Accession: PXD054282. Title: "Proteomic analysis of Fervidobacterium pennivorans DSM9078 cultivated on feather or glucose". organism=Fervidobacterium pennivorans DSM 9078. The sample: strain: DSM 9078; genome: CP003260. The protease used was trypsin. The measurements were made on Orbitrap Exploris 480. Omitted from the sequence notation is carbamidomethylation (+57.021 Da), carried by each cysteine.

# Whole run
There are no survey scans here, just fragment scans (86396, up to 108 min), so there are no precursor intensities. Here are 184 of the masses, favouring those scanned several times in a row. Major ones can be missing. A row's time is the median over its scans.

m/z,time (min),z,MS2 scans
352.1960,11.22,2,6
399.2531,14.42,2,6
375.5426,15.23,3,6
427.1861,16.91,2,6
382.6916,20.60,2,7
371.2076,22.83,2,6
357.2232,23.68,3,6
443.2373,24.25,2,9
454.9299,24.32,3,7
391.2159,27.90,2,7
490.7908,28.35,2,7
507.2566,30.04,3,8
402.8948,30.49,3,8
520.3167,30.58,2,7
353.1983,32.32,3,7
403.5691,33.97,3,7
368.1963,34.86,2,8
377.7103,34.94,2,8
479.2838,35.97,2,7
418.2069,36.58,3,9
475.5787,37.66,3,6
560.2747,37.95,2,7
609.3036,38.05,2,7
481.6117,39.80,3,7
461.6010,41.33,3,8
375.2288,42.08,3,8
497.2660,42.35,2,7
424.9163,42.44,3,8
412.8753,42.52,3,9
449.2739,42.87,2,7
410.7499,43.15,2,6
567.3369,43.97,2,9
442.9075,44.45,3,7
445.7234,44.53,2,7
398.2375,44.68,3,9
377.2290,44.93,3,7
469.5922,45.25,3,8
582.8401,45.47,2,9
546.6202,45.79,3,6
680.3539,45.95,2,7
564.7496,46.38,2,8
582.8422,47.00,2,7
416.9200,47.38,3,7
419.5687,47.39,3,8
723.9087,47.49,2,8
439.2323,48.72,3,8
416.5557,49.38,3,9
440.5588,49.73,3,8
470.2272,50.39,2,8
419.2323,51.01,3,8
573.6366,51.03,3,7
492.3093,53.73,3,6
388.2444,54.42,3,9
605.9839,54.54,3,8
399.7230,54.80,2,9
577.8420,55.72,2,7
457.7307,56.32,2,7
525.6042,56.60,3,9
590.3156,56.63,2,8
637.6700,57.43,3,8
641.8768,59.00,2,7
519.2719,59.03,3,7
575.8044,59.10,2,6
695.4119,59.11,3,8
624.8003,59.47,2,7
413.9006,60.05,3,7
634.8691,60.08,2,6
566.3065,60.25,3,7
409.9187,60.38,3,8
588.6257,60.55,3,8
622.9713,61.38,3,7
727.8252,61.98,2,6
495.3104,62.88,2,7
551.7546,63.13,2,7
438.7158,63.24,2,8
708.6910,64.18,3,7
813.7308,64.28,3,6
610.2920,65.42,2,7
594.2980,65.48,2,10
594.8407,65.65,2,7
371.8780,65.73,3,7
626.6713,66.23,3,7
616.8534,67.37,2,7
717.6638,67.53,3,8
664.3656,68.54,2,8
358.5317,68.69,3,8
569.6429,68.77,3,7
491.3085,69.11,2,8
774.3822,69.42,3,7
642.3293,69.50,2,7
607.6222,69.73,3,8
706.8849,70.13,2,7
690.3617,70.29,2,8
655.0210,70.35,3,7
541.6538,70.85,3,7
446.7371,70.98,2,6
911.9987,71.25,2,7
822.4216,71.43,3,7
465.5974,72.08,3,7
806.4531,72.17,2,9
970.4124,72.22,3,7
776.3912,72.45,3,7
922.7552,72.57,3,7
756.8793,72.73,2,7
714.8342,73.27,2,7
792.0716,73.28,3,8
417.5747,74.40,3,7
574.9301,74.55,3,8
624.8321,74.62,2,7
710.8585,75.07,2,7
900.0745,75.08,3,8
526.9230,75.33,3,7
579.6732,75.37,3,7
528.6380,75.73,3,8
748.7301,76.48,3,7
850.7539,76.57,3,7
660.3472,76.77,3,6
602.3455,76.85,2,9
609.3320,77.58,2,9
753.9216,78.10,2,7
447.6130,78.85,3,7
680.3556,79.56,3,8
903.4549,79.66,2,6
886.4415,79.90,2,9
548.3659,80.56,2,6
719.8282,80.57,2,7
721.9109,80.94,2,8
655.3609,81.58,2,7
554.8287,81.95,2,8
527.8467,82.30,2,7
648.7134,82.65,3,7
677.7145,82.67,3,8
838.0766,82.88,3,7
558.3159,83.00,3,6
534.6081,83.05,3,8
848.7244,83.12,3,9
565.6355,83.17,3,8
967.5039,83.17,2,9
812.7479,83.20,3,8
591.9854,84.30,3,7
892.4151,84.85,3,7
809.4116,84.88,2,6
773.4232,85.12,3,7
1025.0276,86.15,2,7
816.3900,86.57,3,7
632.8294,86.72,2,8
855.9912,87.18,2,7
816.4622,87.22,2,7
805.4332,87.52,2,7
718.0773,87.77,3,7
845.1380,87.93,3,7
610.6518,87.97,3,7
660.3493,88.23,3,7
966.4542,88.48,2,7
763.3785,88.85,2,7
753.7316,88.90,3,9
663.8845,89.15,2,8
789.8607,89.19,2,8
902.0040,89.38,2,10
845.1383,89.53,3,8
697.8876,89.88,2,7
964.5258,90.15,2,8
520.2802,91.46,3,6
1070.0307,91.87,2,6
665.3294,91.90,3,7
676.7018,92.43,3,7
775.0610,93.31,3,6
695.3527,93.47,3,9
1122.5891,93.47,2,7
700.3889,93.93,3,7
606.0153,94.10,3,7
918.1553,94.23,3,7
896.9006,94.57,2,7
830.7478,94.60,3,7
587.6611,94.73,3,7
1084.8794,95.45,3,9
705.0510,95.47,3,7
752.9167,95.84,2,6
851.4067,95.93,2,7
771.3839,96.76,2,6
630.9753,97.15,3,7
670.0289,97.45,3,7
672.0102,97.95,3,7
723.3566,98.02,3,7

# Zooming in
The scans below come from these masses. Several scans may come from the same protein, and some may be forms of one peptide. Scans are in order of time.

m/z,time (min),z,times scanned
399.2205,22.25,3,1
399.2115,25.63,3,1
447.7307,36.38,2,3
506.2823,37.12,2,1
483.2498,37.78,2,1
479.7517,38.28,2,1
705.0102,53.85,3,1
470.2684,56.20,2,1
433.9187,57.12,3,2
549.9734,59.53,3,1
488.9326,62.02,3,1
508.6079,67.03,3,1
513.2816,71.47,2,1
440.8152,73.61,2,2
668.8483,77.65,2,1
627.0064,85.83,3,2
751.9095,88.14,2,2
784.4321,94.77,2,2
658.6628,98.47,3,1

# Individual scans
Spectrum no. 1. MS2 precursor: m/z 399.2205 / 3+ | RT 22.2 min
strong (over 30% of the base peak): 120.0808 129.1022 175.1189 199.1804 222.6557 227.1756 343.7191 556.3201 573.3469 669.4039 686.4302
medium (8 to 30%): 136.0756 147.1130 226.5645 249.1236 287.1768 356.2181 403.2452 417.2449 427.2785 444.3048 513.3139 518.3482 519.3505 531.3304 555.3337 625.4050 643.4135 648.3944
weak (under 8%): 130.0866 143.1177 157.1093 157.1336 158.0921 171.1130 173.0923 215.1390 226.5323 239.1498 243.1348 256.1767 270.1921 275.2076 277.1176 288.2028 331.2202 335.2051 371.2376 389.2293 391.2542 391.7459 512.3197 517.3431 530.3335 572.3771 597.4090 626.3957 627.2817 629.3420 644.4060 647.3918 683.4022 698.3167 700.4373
Best candidate: VRFPEEYKK
Confidence in the match: 90%
Peak labels: {"120.08": "b2-NH3^2", "129.10": "y1-H2O", "136.08": "imm(Y)", "403.25": "b3", "147.11": "y1", "239.15": "b2-NH3", "130.09": "y1-NH3", "256.18": "b2", "275.21": "y2", "629.34": "b5"}

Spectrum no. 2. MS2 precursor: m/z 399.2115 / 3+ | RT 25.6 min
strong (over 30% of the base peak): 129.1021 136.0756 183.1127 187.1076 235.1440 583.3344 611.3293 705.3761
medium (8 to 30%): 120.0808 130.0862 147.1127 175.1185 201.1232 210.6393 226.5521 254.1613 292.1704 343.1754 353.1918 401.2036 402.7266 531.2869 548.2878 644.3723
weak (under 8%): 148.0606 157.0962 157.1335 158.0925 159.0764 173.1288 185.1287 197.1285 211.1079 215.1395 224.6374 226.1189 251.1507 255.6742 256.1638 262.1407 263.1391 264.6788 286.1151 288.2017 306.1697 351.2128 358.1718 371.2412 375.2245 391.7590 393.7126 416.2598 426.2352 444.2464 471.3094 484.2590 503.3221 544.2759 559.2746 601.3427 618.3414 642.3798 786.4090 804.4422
Best candidate: EVYVSDKIDK
Confidence in the match: 99%
Peak labels: {"136.08": "imm(Y)", "129.10": "y1-H2O", "705.38": "y6", "353.19": "y6^2", "147.11": "y1", "201.12": "a2", "130.09": "y1-NH3", "402.73": "y7^2", "444.25": "int SDKI", "804.44": "y7", "503.32": "y4", "262.14": "y2", "375.22": "y3", "618.34": "y5", "211.11": "b2-H2O", "484.26": "y8^2"}

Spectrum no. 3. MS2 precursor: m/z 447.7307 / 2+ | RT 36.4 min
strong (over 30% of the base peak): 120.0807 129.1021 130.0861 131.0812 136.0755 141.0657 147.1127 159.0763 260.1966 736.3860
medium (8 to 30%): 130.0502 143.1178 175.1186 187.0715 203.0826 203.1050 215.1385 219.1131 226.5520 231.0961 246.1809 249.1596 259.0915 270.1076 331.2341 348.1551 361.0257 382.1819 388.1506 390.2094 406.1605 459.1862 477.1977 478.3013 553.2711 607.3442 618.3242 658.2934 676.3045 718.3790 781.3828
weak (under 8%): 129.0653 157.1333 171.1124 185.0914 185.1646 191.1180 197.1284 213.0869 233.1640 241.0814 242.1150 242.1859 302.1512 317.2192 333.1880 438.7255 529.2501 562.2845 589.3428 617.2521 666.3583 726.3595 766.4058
Best candidate: GTEEFAIK
Confidence in the match: 99%
Peak labels: {"120.08": "imm(F)", "147.11": "y1", "129.10": "y1-H2O", "131.08": "a2", "736.39": "y6", "159.08": "b2", "130.09": "y1-NH3", "141.07": "b2-H2O", "260.20": "y2", "607.34": "y5", "478.30": "y4", "388.15": "int EEF-H2O", "331.23": "y3", "718.38": "y6-H2O", "477.20": "int EEFA", "406.16": "int EEF", "348.16": "int EFA", "259.09": "int EE", "270.11": "b3-H2O", "231.10": "int TE", "219.11": "int FA", "438.73": "prec-H2O^2", "213.09": "int TE-H2O", "617.25": "b6-H2O", "191.12": "int FA-CO", "241.08": "int EE-H2O", "242.19": "y2-H2O"}

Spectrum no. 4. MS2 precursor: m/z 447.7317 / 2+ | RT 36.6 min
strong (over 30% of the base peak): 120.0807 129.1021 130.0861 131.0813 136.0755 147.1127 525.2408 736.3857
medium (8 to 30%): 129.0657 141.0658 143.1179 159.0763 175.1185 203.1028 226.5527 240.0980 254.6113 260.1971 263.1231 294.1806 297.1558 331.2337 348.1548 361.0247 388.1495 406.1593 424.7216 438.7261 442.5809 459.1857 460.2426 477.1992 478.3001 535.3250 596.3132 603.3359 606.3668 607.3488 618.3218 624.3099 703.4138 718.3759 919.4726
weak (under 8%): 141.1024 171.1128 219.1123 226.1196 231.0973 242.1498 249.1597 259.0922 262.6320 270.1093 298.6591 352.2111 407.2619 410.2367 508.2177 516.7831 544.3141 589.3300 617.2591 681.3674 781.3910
The same precursor as scan 3 and at about the same time. Shared peaks include that scan's b2, y1, y2, y3, y4, y5 and y6.
Best candidate: GTEEFAIK
Confidence in the match: 99%
Peak labels: {"129.10": "y1-H2O", "120.08": "imm(F)", "147.11": "y1", "130.09": "y1-NH3", "131.08": "a2", "736.39": "y6", "159.08": "b2", "260.20": "y2", "607.35": "y5", "141.07": "b2-H2O", "478.30": "y4", "331.23": "y3", "388.15": "int EEF-H2O", "718.38": "y6-H2O", "348.15": "int EFA", "406.16": "int EEF", "477.20": "int EEFA", "203.10": "int TE-CO", "438.73": "prec-H2O^2", "270.11": "b3-H2O", "231.10": "int TE", "617.26": "b6-H2O", "219.11": "int FA", "259.09": "int EE", "589.33": "y5-H2O"}

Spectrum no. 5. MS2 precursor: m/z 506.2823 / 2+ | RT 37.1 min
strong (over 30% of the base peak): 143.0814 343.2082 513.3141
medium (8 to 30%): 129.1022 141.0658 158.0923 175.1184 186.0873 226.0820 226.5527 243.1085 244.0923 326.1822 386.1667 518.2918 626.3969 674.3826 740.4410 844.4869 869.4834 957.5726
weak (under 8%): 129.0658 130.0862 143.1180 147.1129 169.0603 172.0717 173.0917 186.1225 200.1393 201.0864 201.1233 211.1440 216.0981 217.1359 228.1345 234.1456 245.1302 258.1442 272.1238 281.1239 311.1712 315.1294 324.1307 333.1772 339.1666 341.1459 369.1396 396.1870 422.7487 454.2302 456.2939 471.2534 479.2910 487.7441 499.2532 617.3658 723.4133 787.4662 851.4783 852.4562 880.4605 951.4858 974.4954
Best candidate: AAENIGLPAR
Confidence in the match: 99%
Peak labels: {"513.31": "y5", "343.21": "y3", "143.08": "b2", "740.44": "y7", "626.40": "y6", "158.09": "y1-NH3", "326.18": "y3-NH3", "244.09": "int EN", "869.48": "y8", "175.12": "y1", "226.08": "int EN-H2O", "386.17": "b4", "456.29": "y4", "201.09": "int AE", "200.14": "int NI-CO", "272.12": "b3", "852.46": "y8-NH3", "173.09": "int AE-CO", "228.13": "int NI", "315.13": "int AEN", "723.41": "y7-NH3", "499.25": "b5", "216.10": "int EN-CO", "369.14": "b4-NH3", "471.25": "a5", "851.48": "y8-H2O", "211.14": "int LP"}

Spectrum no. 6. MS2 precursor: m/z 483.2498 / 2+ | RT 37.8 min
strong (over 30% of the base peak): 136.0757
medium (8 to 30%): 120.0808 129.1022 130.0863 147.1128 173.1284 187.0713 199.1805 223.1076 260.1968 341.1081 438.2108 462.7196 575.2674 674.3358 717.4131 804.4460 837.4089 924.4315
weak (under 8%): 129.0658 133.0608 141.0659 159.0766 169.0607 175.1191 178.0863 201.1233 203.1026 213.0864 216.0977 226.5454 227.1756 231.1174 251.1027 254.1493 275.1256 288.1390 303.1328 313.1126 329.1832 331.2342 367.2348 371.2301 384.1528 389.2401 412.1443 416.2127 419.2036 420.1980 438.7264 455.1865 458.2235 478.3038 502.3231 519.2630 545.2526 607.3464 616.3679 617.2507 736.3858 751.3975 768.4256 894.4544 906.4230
Relative to scan 4, this peptide measures about 71.04 Da heavier. Recurring here: that scan's y1, y2, y3, y4, y5 and y6.
Best candidate: AGTEEFAIK
Confidence in the match: 99%
Peak labels: {"129.10": "y1-H2O", "147.11": "y1", "120.08": "imm(F)", "130.09": "y1-NH3", "260.20": "y2", "438.73": "y8-H2O^2", "736.39": "y6", "607.35": "y5", "129.07": "b2", "894.45": "y8", "478.30": "y4", "331.23": "y3", "617.25": "b6-H2O"}

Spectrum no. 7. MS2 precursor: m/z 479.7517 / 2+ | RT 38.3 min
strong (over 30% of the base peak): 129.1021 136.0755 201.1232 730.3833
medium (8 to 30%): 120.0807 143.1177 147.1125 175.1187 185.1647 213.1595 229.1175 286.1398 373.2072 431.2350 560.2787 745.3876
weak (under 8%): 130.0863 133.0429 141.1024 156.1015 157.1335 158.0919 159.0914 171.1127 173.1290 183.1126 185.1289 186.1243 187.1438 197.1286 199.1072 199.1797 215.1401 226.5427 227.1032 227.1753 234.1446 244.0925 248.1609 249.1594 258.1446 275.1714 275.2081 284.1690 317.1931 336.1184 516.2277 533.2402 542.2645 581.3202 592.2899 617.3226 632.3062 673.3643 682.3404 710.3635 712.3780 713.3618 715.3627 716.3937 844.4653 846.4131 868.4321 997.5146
Best candidate: DIGLENAAR
Confidence in the match: 99%
Peak labels: {"201.12": "a2", "730.38": "y7", "560.28": "y5", "229.12": "b2", "431.24": "y4", "175.12": "y1", "286.14": "b3", "143.12": "int IG-CO", "673.36": "y6", "171.11": "int IG", "713.36": "y7-NH3", "158.09": "y1-NH3", "542.26": "y5-H2O", "258.14": "a3", "712.38": "y7-H2O", "244.09": "int EN", "317.19": "y3"}

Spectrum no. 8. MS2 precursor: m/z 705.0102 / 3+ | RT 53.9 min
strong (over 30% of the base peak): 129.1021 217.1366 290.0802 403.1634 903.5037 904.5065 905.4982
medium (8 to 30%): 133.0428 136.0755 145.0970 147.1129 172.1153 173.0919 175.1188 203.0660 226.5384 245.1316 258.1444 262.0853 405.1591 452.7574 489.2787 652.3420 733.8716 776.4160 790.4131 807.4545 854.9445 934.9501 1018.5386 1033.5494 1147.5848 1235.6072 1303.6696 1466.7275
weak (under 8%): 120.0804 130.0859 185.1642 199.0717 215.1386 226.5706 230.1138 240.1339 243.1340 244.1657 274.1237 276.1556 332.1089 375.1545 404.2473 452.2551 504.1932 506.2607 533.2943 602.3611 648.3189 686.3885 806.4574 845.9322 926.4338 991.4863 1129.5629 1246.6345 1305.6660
Best candidate: MLCELYGVELEKDEKEK
Confidence in the match: 99%
Peak labels: {"217.14": "a2", "129.10": "y1-H2O", "290.08": "int CE", "403.16": "int LCE", "1303.67": "y11", "934.95": "y15^2", "733.87": "y12^2", "133.04": "imm(C(cam))", "1147.58": "y9", "245.13": "b2", "854.94": "y14^2", "790.41": "y13^2", "1466.73": "y12", "136.08": "imm(Y)", "1018.54": "y8", "652.34": "y11^2", "776.42": "y6", "258.14": "y2-H2O", "147.11": "y1", "262.09": "int CE-CO", "405.16": "b3", "276.16": "y2", "648.32": "y5", "533.29": "y4", "991.49": "y16^2", "215.14": "int EL-CO", "243.13": "int EL", "926.43": "y15-NH3^2", "845.93": "y14-H2O^2", "1246.63": "y10", "274.12": "int LC", "1129.56": "y9-H2O", "130.09": "y1-NH3", "404.25": "y3"}

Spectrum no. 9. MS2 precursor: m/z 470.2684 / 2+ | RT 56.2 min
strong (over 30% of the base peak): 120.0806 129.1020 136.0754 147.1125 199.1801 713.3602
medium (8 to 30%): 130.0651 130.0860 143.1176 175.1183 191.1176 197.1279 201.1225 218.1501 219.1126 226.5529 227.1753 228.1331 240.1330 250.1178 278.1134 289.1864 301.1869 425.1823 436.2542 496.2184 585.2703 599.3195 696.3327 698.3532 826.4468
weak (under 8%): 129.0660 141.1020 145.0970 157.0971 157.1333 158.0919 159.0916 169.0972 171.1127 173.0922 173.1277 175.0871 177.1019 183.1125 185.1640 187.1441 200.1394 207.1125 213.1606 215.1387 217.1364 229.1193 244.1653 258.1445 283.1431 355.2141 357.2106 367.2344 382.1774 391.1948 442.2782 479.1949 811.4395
Best candidate: LLNYFAAK
Confidence in the match: 99%
Peak labels: {"129.10": "y1-H2O", "199.18": "a2", "136.08": "imm(Y)", "120.08": "imm(F)", "713.36": "y6", "147.11": "y1", "130.09": "y1-NH3", "425.18": "int NYF", "289.19": "y3", "436.25": "y4", "278.11": "int NY", "826.45": "y7", "227.18": "b2", "218.15": "y2", "599.32": "y5", "250.12": "int NY-CO", "219.11": "int FA", "191.12": "int FA-CO", "228.13": "int LN", "496.22": "int NYFA", "201.12": "y2-NH3", "696.33": "y6-NH3", "391.19": "int LNY", "200.14": "y2-H2O", "382.18": "int YFA"}

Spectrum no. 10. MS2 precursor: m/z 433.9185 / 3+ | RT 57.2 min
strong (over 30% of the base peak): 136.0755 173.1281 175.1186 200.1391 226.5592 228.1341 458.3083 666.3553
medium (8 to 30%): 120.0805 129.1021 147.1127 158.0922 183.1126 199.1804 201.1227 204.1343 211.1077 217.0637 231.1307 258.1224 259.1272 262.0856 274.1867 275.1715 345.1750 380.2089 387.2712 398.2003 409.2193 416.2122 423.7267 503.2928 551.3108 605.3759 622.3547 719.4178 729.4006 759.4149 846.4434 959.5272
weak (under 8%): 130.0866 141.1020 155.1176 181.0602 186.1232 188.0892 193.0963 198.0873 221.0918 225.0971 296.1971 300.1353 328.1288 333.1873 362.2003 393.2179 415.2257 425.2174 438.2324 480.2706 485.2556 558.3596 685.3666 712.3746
Best candidate: LNILSHALYAGK
Confidence in the match: 99%
Peak labels: {"200.14": "a2", "136.08": "imm(Y)", "228.13": "b2", "129.10": "y1-H2O", "846.44": "y8", "380.21": "y7^2", "204.13": "y2", "622.35": "y6", "423.73": "y8^2", "211.11": "b2-NH3", "959.53": "y9", "147.11": "y1", "275.17": "y3", "409.22": "int LSHA", "759.41": "y7", "480.27": "y9^2", "130.09": "y1-NH3", "438.23": "y4", "186.12": "y2-H2O"}

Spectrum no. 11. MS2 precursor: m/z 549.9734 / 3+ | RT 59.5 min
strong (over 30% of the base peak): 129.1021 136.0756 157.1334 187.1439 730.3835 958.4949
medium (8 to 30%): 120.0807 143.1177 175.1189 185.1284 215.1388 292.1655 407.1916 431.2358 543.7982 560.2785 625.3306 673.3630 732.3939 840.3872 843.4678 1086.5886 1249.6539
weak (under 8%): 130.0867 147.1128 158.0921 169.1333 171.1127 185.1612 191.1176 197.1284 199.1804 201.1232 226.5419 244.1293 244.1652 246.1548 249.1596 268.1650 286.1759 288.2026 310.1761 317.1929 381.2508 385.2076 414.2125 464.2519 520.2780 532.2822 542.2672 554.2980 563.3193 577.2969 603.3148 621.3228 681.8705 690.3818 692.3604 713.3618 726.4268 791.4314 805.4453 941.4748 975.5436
Against scan 7, the neutral mass is about 689.41 Da heavier. The peaks in common include scan 7's y1, y3, y4, y5, y6 and y7. Shifted by that mass: scan 7's b3 to 975.54 (b9 here).
Best candidate: AITIYKDIGLENAAR
Confidence in the match: 99%
Peak labels: {"157.13": "a2", "958.49": "y9", "730.38": "y7", "187.14": "int IT-CO", "136.08": "imm(Y)", "185.13": "b2", "560.28": "y5", "843.47": "y8", "215.14": "int IT", "431.24": "y4", "1086.59": "y10", "1249.65": "y11", "175.12": "y1", "732.39": "y13^2", "625.33": "y11^2", "543.80": "y10^2", "673.36": "y6", "407.19": "int YKD", "143.12": "int IG-CO", "286.18": "b3", "268.17": "b3-H2O", "317.19": "y3", "805.45": "b7", "520.28": "int IYKD", "171.11": "int IG", "246.15": "y2", "197.13": "int IT-H2O", "158.09": "y1-NH3", "975.54": "b9", "381.25": "b4-H2O", "542.27": "y5-H2O", "244.13": "int KD", "414.21": "y4-NH3", "941.47": "y9-NH3", "681.87": "y12^2", "713.36": "y7-NH3"}
Probably mixed in: KYTAVELGDNPFYK, charge 3, m/z 548.95; its peaks: y1 147.11, b2 292.17, y2 310.18, b4 464.25, y4 554.30, b5 563.32, b6 692.36, y7 840.39

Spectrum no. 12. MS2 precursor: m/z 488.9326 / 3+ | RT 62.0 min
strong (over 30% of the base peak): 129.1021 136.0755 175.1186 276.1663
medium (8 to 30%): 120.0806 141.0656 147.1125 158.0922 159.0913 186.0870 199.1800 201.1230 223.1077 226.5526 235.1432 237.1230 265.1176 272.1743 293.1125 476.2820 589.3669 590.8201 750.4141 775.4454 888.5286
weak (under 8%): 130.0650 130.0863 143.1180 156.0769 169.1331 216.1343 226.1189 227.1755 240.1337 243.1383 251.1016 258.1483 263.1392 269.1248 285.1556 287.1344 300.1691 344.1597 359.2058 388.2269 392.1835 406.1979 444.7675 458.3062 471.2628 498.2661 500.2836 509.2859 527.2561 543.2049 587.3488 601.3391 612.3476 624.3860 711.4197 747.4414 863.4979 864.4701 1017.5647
Best candidate: NAVYELWLSNKK
Confidence in the match: 99%
Peak labels: {"129.10": "y1-H2O", "136.08": "imm(Y)", "159.09": "imm(W)", "158.09": "a2", "775.45": "y6", "476.28": "y4", "589.37": "y5", "186.09": "b2", "888.53": "y7", "147.11": "y1", "590.82": "y9^2", "1017.56": "y8", "444.77": "y7^2", "130.09": "y1-NH3", "285.16": "b3", "500.28": "y8-H2O^2", "406.20": "int YEL", "509.29": "y8^2", "392.18": "int VYE", "388.23": "y6^2"}

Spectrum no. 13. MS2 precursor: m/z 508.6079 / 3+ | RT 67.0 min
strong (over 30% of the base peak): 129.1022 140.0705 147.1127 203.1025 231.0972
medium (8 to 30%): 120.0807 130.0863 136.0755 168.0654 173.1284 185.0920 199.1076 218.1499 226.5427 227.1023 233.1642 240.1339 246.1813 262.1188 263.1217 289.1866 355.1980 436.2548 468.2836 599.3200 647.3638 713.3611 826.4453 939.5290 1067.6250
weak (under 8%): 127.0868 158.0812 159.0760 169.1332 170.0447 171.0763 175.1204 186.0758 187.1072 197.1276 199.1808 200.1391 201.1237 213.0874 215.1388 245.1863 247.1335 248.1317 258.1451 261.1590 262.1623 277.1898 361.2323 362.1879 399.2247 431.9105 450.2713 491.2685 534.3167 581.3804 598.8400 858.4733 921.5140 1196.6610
Compared with scan 9, the neutral mass is about 584.28 Da heavier. Shared peaks include that scan's y1, y2, y3, y4, y5, y6 and y7.
Best candidate: TEPEKLLNYFAAK
Confidence in the match: 99%
Peak labels: {"203.10": "a2", "129.10": "y1-H2O", "231.10": "b2", "147.11": "y1", "120.08": "imm(F)", "199.11": "int EP-CO", "939.53": "y8", "826.45": "y7", "136.08": "imm(Y)", "227.10": "int EP", "647.36": "y11^2", "130.09": "y1-NH3", "218.15": "y2", "713.36": "y6", "1067.63": "y9", "289.19": "y3", "599.32": "y5", "240.13": "int EK-H2O", "436.25": "y4", "355.20": "int PEK", "468.28": "int PEKL", "534.32": "y9^2", "431.91": "y11^3", "1196.66": "y10", "201.12": "y2-NH3", "200.14": "y2-H2O", "213.09": "b2-H2O", "258.15": "int EK", "598.84": "y10^2"}

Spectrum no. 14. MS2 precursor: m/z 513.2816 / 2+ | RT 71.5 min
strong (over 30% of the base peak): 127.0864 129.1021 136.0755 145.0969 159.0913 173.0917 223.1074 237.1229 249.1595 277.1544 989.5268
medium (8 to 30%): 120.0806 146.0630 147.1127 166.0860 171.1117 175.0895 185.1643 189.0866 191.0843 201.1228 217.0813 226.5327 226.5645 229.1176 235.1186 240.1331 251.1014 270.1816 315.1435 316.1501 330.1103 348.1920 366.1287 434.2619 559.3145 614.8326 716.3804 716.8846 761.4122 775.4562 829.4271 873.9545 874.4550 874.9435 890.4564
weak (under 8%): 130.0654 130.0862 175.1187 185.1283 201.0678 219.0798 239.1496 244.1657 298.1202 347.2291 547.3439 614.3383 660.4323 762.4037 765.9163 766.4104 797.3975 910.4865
Best candidate: SYDLLSSLK
Confidence in the match: 80%
Peak labels: {"136.08": "imm(Y)", "223.11": "a2", "129.10": "y1-H2O", "775.46": "y7", "147.11": "y1", "366.13": "b3", "434.26": "y4", "251.10": "b2", "660.43": "y6", "130.09": "y1-NH3", "347.23": "y3", "547.34": "y5"}

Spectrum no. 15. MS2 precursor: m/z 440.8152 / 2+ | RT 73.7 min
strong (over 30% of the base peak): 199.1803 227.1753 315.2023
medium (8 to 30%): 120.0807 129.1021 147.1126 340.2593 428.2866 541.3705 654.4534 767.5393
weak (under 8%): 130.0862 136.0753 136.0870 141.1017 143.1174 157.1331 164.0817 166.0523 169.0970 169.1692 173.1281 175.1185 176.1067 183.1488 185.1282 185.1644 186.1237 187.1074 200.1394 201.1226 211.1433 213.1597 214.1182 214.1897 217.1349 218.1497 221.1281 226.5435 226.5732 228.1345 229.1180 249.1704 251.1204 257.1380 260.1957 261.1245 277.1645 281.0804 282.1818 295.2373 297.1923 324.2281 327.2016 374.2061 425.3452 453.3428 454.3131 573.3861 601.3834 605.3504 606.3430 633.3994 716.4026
Best candidate: ILLLIPAK
Confidence in the match: 99%
Peak labels: {"315.20": "y3", "199.18": "a2", "227.18": "b2", "654.45": "y6", "147.11": "y1", "129.10": "y1-H2O", "340.26": "b3", "428.29": "y4", "541.37": "y5", "767.54": "y7", "218.15": "y2", "169.10": "int PA", "130.09": "y1-NH3", "297.19": "y3-H2O", "211.14": "int IP", "141.10": "int PA-CO", "200.14": "y2-H2O", "324.23": "int LIP", "282.18": "int IPA", "201.12": "y2-NH3", "183.15": "int IP-CO", "425.35": "a4", "453.34": "b4"}

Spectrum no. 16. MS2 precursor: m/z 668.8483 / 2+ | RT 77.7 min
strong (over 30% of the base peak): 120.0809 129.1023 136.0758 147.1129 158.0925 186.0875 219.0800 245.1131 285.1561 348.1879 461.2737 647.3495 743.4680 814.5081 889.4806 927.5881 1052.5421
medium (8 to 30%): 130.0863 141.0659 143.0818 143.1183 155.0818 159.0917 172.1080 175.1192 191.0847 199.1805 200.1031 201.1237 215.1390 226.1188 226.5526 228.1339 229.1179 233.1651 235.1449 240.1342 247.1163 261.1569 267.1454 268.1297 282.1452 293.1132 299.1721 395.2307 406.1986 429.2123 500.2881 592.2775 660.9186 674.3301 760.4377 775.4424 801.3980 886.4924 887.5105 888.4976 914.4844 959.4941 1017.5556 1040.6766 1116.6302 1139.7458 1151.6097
Compared with scan 12, this peptide measures about 128.09 Da lighter. Recurring here: that scan's b2, b3 and y1. Moved by the same mass: scan 12's y4 to 348.19 (y3 here), y5 to 461.27 (y4 here), y6 to 647.35 (y5 here), y7 to 760.44 (y6 here), y8 to 889.48 (y7 here).
Best candidate: NAVYELWLSNK
Confidence in the match: 99%
Peak labels: {"186.09": "b2", "158.09": "a2", "129.10": "y1-H2O", "285.16": "b3", "1052.54": "y8", "136.08": "imm(Y)", "348.19": "y3", "889.48": "y7", "147.11": "y1", "647.35": "y5", "461.27": "y4", "760.44": "y6", "159.09": "imm(W)", "1151.61": "y9", "293.11": "int YE", "261.16": "y2", "268.13": "b3-NH3", "130.09": "y1-NH3", "406.20": "int YEL", "201.12": "int LS", "592.28": "int YELW", "267.15": "b3-H2O", "429.21": "int ELW", "500.29": "int LWLS"}

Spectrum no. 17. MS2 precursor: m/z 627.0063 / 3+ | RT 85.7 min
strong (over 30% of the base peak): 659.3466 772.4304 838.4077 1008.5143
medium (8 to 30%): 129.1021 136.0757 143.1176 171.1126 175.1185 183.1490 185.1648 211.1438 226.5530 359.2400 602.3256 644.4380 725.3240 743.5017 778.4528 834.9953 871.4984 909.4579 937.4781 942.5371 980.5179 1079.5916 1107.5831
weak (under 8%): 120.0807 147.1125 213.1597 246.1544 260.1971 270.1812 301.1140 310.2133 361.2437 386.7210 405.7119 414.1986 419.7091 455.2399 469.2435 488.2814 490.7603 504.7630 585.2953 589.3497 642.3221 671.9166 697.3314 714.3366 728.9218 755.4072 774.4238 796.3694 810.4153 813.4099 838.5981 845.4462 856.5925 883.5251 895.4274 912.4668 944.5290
Best candidate: YFREEIVAVLGNELAR
Confidence in the match: 99%
Peak labels: {"659.35": "y6", "1008.51": "b8", "772.43": "y7", "838.41": "b6", "1107.58": "b9", "937.48": "b7", "725.32": "b5", "871.50": "y8", "942.54": "y9", "602.33": "y5", "136.08": "imm(Y)", "1079.59": "a9", "175.12": "y1", "185.16": "int IV-CO", "171.11": "int VA", "359.24": "y3", "980.52": "a8", "143.12": "int VA-CO", "246.15": "y2", "642.32": "y6-NH3", "488.28": "y4", "301.11": "int GNE", "120.08": "imm(F)", "810.42": "a6", "213.16": "int IV", "469.24": "b7^2", "755.41": "y7-NH3", "419.71": "b6^2", "414.20": "int LGNE", "504.76": "b8^2", "697.33": "a5", "270.18": "int VAV", "585.30": "y5-NH3", "386.72": "y7^2"}

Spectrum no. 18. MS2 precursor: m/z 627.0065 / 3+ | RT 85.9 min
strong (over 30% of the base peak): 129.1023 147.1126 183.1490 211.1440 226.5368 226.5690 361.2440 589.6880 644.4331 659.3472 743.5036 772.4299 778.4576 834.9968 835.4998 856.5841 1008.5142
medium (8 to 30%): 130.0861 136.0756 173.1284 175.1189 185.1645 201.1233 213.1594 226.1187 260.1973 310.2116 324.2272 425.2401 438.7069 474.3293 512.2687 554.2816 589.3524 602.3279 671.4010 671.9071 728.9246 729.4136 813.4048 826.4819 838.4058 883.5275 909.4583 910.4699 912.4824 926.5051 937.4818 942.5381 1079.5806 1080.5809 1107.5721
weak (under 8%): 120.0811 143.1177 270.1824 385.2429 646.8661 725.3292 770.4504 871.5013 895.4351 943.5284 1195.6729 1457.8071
Same precursor as scan 17 and at about the same time. The peaks in common include that scan's b8, b9, y1, y5, y6, y7, y8 and y9.
Best candidate: YFREEIVAVLGNELAR
Confidence in the match: 99%
Peak labels: {"659.35": "y6", "1008.51": "b8", "772.43": "y7", "1107.57": "b9", "838.41": "b6", "136.08": "imm(Y)", "937.48": "b7", "175.12": "y1", "942.54": "y9", "602.33": "y5", "871.50": "y8", "725.33": "b5", "120.08": "imm(F)"}
Probably mixed in: LPLVDENNKLVGLITIK, charge 3, m/z 627.05; its peaks: y1 147.11, b2 211.14, y2 260.20, b3 324.23, y3 361.24, y4 474.33, y6 644.43, y7 743.50, y8 856.58

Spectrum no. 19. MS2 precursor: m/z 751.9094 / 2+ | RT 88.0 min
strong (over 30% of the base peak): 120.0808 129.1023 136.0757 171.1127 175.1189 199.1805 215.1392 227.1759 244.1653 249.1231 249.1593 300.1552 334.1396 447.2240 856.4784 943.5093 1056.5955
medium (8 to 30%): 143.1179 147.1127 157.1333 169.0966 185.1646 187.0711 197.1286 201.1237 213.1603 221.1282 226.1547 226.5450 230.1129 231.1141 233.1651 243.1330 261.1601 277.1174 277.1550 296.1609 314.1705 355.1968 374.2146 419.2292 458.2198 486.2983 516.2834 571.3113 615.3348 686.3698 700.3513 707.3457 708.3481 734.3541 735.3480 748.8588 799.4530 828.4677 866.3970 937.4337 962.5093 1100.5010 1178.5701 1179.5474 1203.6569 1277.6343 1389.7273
Best candidate: IGEFISGIAELEPK
Confidence in the match: 99%
Peak labels: {"943.51": "y9", "120.08": "imm(F)", "300.16": "b3", "129.10": "y1-H2O", "244.17": "y2", "171.11": "b2", "334.14": "int GEF", "856.48": "y8", "1056.60": "y10", "447.22": "b4", "686.37": "y6", "147.11": "y1", "419.23": "a4", "355.20": "y3-H2O", "296.16": "int IAE-H2O", "1203.66": "y11", "1389.73": "y13", "143.12": "a2", "799.45": "y7", "314.17": "int IAE", "226.15": "y2-H2O", "615.33": "y5"}

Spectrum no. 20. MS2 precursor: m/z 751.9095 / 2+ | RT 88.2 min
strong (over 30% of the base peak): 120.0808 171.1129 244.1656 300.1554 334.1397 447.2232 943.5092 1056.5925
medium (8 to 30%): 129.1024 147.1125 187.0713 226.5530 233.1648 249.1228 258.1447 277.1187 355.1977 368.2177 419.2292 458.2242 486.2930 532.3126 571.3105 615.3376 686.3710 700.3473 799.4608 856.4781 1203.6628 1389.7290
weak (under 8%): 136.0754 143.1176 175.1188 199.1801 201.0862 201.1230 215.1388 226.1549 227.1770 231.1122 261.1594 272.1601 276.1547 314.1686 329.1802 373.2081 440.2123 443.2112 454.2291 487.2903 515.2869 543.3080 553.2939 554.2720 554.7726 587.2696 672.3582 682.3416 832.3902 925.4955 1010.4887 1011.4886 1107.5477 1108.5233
Same precursor as scan 19 and at about the same time. The peaks in common include scan 19's y5, y6, y7, y8, y9, y10, y11 and y13.
Best candidate: IGEFISGIAELEPK
Confidence in the match: 99%
Peak labels: {"943.51": "y9", "300.16": "b3", "244.17": "y2", "120.08": "imm(F)", "334.14": "int GEF", "171.11": "b2", "1056.59": "y10", "447.22": "b4", "856.48": "y8", "686.37": "y6", "419.23": "a4", "355.20": "y3-H2O", "129.10": "y1-H2O", "277.12": "int EF", "233.16": "int FI-CO", "1203.66": "y11", "187.07": "int GE", "1389.73": "y13", "147.11": "y1", "249.12": "int EF-CO", "615.34": "y5", "486.29": "y4", "258.14": "int ISG", "799.46": "y7", "373.21": "y3", "272.16": "a3", "314.17": "int IAE", "261.16": "int FI", "143.12": "a2", "226.15": "y2-H2O", "329.18": "int SGIA", "201.12": "int IS", "443.21": "int AELE", "925.50": "y9-H2O", "201.09": "int AE"}

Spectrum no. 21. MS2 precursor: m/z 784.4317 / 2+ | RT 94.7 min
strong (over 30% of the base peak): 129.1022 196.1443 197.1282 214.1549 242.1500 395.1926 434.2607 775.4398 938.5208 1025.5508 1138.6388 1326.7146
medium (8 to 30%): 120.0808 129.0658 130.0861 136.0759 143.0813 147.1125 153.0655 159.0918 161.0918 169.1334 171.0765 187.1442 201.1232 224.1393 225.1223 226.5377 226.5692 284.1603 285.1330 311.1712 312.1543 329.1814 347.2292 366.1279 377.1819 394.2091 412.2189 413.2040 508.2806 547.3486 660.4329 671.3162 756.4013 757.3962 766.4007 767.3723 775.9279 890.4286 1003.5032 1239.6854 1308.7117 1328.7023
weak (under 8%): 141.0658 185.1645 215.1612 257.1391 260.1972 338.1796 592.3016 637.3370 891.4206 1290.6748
Best candidate: QLSTLSYDLLSSLK
Confidence in the match: 99%
Peak labels: {"1025.55": "y9", "214.15": "a2", "1326.71": "y12", "434.26": "y4", "242.15": "b2", "938.52": "y8", "129.10": "y1-H2O", "1138.64": "y10", "775.93": "prec-NH3^2", "147.11": "y1", "224.14": "b2-H2O", "1239.69": "y11", "660.43": "y6", "136.08": "imm(Y)", "347.23": "y3", "547.35": "y5", "225.12": "b2-NH3", "890.43": "b8-H2O", "329.18": "b3", "201.12": "int LS", "312.15": "b3-NH3", "1003.50": "b9-H2O", "412.22": "b4-H2O", "311.17": "b3-H2O", "130.09": "y1-NH3", "413.20": "b4-NH3", "1308.71": "y12-H2O", "366.13": "int SYD", "260.20": "y2"}

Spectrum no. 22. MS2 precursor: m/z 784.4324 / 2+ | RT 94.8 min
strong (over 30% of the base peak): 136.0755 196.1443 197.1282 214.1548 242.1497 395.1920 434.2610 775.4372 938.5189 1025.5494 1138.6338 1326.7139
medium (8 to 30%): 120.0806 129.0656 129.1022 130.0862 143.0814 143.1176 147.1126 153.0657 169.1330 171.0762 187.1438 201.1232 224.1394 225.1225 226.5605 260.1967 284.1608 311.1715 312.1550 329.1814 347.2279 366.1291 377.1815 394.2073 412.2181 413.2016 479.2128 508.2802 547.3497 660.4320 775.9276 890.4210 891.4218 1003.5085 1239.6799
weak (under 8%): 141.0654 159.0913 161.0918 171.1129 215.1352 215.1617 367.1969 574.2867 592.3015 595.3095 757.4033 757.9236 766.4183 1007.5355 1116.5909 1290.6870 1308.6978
Same precursor as scan 21 and at about the same time. Recurring here: scan 21's y4, y5, y6, y8, y9, y10, y11 and y12.
Best candidate: QLSTLSYDLLSSLK
Confidence in the match: 99%
Peak labels: {"1025.55": "y9", "214.15": "a2", "1326.71": "y12", "434.26": "y4", "938.52": "y8", "242.15": "b2", "136.08": "imm(Y)", "1138.63": "y10", "129.10": "y1-H2O", "147.11": "y1", "224.14": "b2-H2O", "1239.68": "y11", "660.43": "y6", "225.12": "b2-NH3", "347.23": "y3", "547.35": "y5", "412.22": "b4-H2O", "130.09": "y1-NH3", "413.20": "b4-NH3", "1003.51": "b9-H2O", "329.18": "b3", "201.12": "int LS", "891.42": "b8-H2O isotope", "890.42": "b8-H2O", "260.20": "y2", "312.16": "b3-NH3", "479.21": "int LSYD", "366.13": "int SYD", "311.17": "b3-H2O", "1308.70": "y12-H2O", "1007.54": "y9-H2O", "1116.59": "b10-H2O"}

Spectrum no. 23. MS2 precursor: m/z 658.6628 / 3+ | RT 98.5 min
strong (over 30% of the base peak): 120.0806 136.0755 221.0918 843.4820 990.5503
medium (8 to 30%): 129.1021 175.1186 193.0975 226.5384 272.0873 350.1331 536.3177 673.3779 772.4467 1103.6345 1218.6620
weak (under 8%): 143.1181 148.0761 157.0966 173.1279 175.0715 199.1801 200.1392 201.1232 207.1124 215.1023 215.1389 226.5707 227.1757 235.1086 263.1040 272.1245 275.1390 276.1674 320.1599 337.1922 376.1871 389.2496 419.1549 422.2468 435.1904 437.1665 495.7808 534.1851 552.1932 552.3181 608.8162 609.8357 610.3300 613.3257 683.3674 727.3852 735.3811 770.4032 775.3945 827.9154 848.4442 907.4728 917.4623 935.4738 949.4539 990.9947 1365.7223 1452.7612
Best candidate: YGVDSSFDIFAVHFITR
Confidence in the match: 99%
Peak labels: {"136.08": "imm(Y)", "990.55": "y8", "120.08": "imm(F)", "221.09": "b2", "843.48": "y7", "129.10": "int GV-CO", "673.38": "y5", "1218.66": "y10", "772.45": "y6", "536.32": "y4", "1103.63": "y9", "350.13": "int SFD", "193.10": "a2", "175.12": "y1", "1365.72": "y11", "437.17": "int DSSF", "337.19": "y5^2", "157.10": "int GV", "389.25": "y3", "215.10": "int VD", "495.78": "y8^2", "207.11": "int SF-CO", "609.84": "y10^2", "175.07": "int SS", "276.17": "y2", "827.92": "y14^2", "770.40": "y13^2", "263.10": "int FD", "235.11": "int SF", "683.37": "y11^2", "552.32": "y9^2", "272.12": "int GVD", "422.25": "y7^2", "435.19": "b4", "1452.76": "y12", "376.19": "int FDI", "320.16": "b3", "215.14": "int IT"}

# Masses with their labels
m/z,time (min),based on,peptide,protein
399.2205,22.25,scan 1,VRFPEEYKK,Diguanylate cyclase (GGDEF) domain-containing protein (H9UBK8)
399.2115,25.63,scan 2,EVYVSDKIDK,Diguanylate cyclase (GGDEF) domain-containing protein (H9UBK8)
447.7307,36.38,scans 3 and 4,GTEEFAIK,Diguanylate cyclase (GGDEF) domain-containing protein (H9UBK8)
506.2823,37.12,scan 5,AAENIGLPAR,Diguanylate cyclase (GGDEF) domain-containing protein (H9UBK8)
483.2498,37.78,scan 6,AGTEEFAIK,Diguanylate cyclase (GGDEF) domain-containing protein (H9UBK8)
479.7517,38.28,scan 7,DIGLENAAR,Diguanylate cyclase (GGDEF) domain-containing protein (H9UBK8)
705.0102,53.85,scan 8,MLCELYGVELEKDEKEK,Diguanylate cyclase (GGDEF) domain-containing protein (H9UBK8)
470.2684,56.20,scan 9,LLNYFAAK,Diguanylate cyclase (GGDEF) domain-containing protein (H9UBK8)
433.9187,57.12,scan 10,LNILSHALYAGK,Diguanylate cyclase (GGDEF) domain-containing protein (H9UBK8)
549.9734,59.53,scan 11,AITIYKDIGLENAAR,Diguanylate cyclase (GGDEF) domain-containing protein (H9UBK8)
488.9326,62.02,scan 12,NAVYELWLSNKK,Diguanylate cyclase (GGDEF) domain-containing protein (H9UBK8)
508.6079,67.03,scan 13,TEPEKLLNYFAAK,Diguanylate cyclase (GGDEF) domain-containing protein (H9UBK8)
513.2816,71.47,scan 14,SYDLLSSLK (uncertain),"Diguanylate cyclase (GGDEF) domain-containing protein (H9UBK8), if the peptide is right"
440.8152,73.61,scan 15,ILLLIPAK,Diguanylate cyclase (GGDEF) domain-containing protein (H9UBK8)
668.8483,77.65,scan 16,NAVYELWLSNK,Diguanylate cyclase (GGDEF) domain-containing protein (H9UBK8)
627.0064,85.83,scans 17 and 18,YFREEIVAVLGNELAR,Diguanylate cyclase (GGDEF) domain-containing protein (H9UBK8)
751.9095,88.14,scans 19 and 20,IGEFISGIAELEPK,Diguanylate cyclase (GGDEF) domain-containing protein (H9UBK8)
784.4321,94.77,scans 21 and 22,QLSTLSYDLLSSLK,Diguanylate cyclase (GGDEF) domain-containing protein (H9UBK8)
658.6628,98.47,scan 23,YGVDSSFDIFAVHFITR,Diguanylate cyclase (GGDEF) domain-containing protein (H9UBK8)

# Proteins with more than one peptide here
- Scans 1, 2, 3, 4, 5, 6, 7, 8, 9, 10, 11, 12, 13, 15, 16, 17, 18, 19, 20, 21, 22 and 23: 18 peptides of Diguanylate cyclase (GGDEF) domain-containing protein (Ferpe_0784, H9UBK8). These scans cover residues 764-773, 779-804, 845-861, 893-901, 912-927, 980-1011, 1015-1028, 1034-1054 and 1092-1122 of its 1316 residues. Scan 14 may belong here too.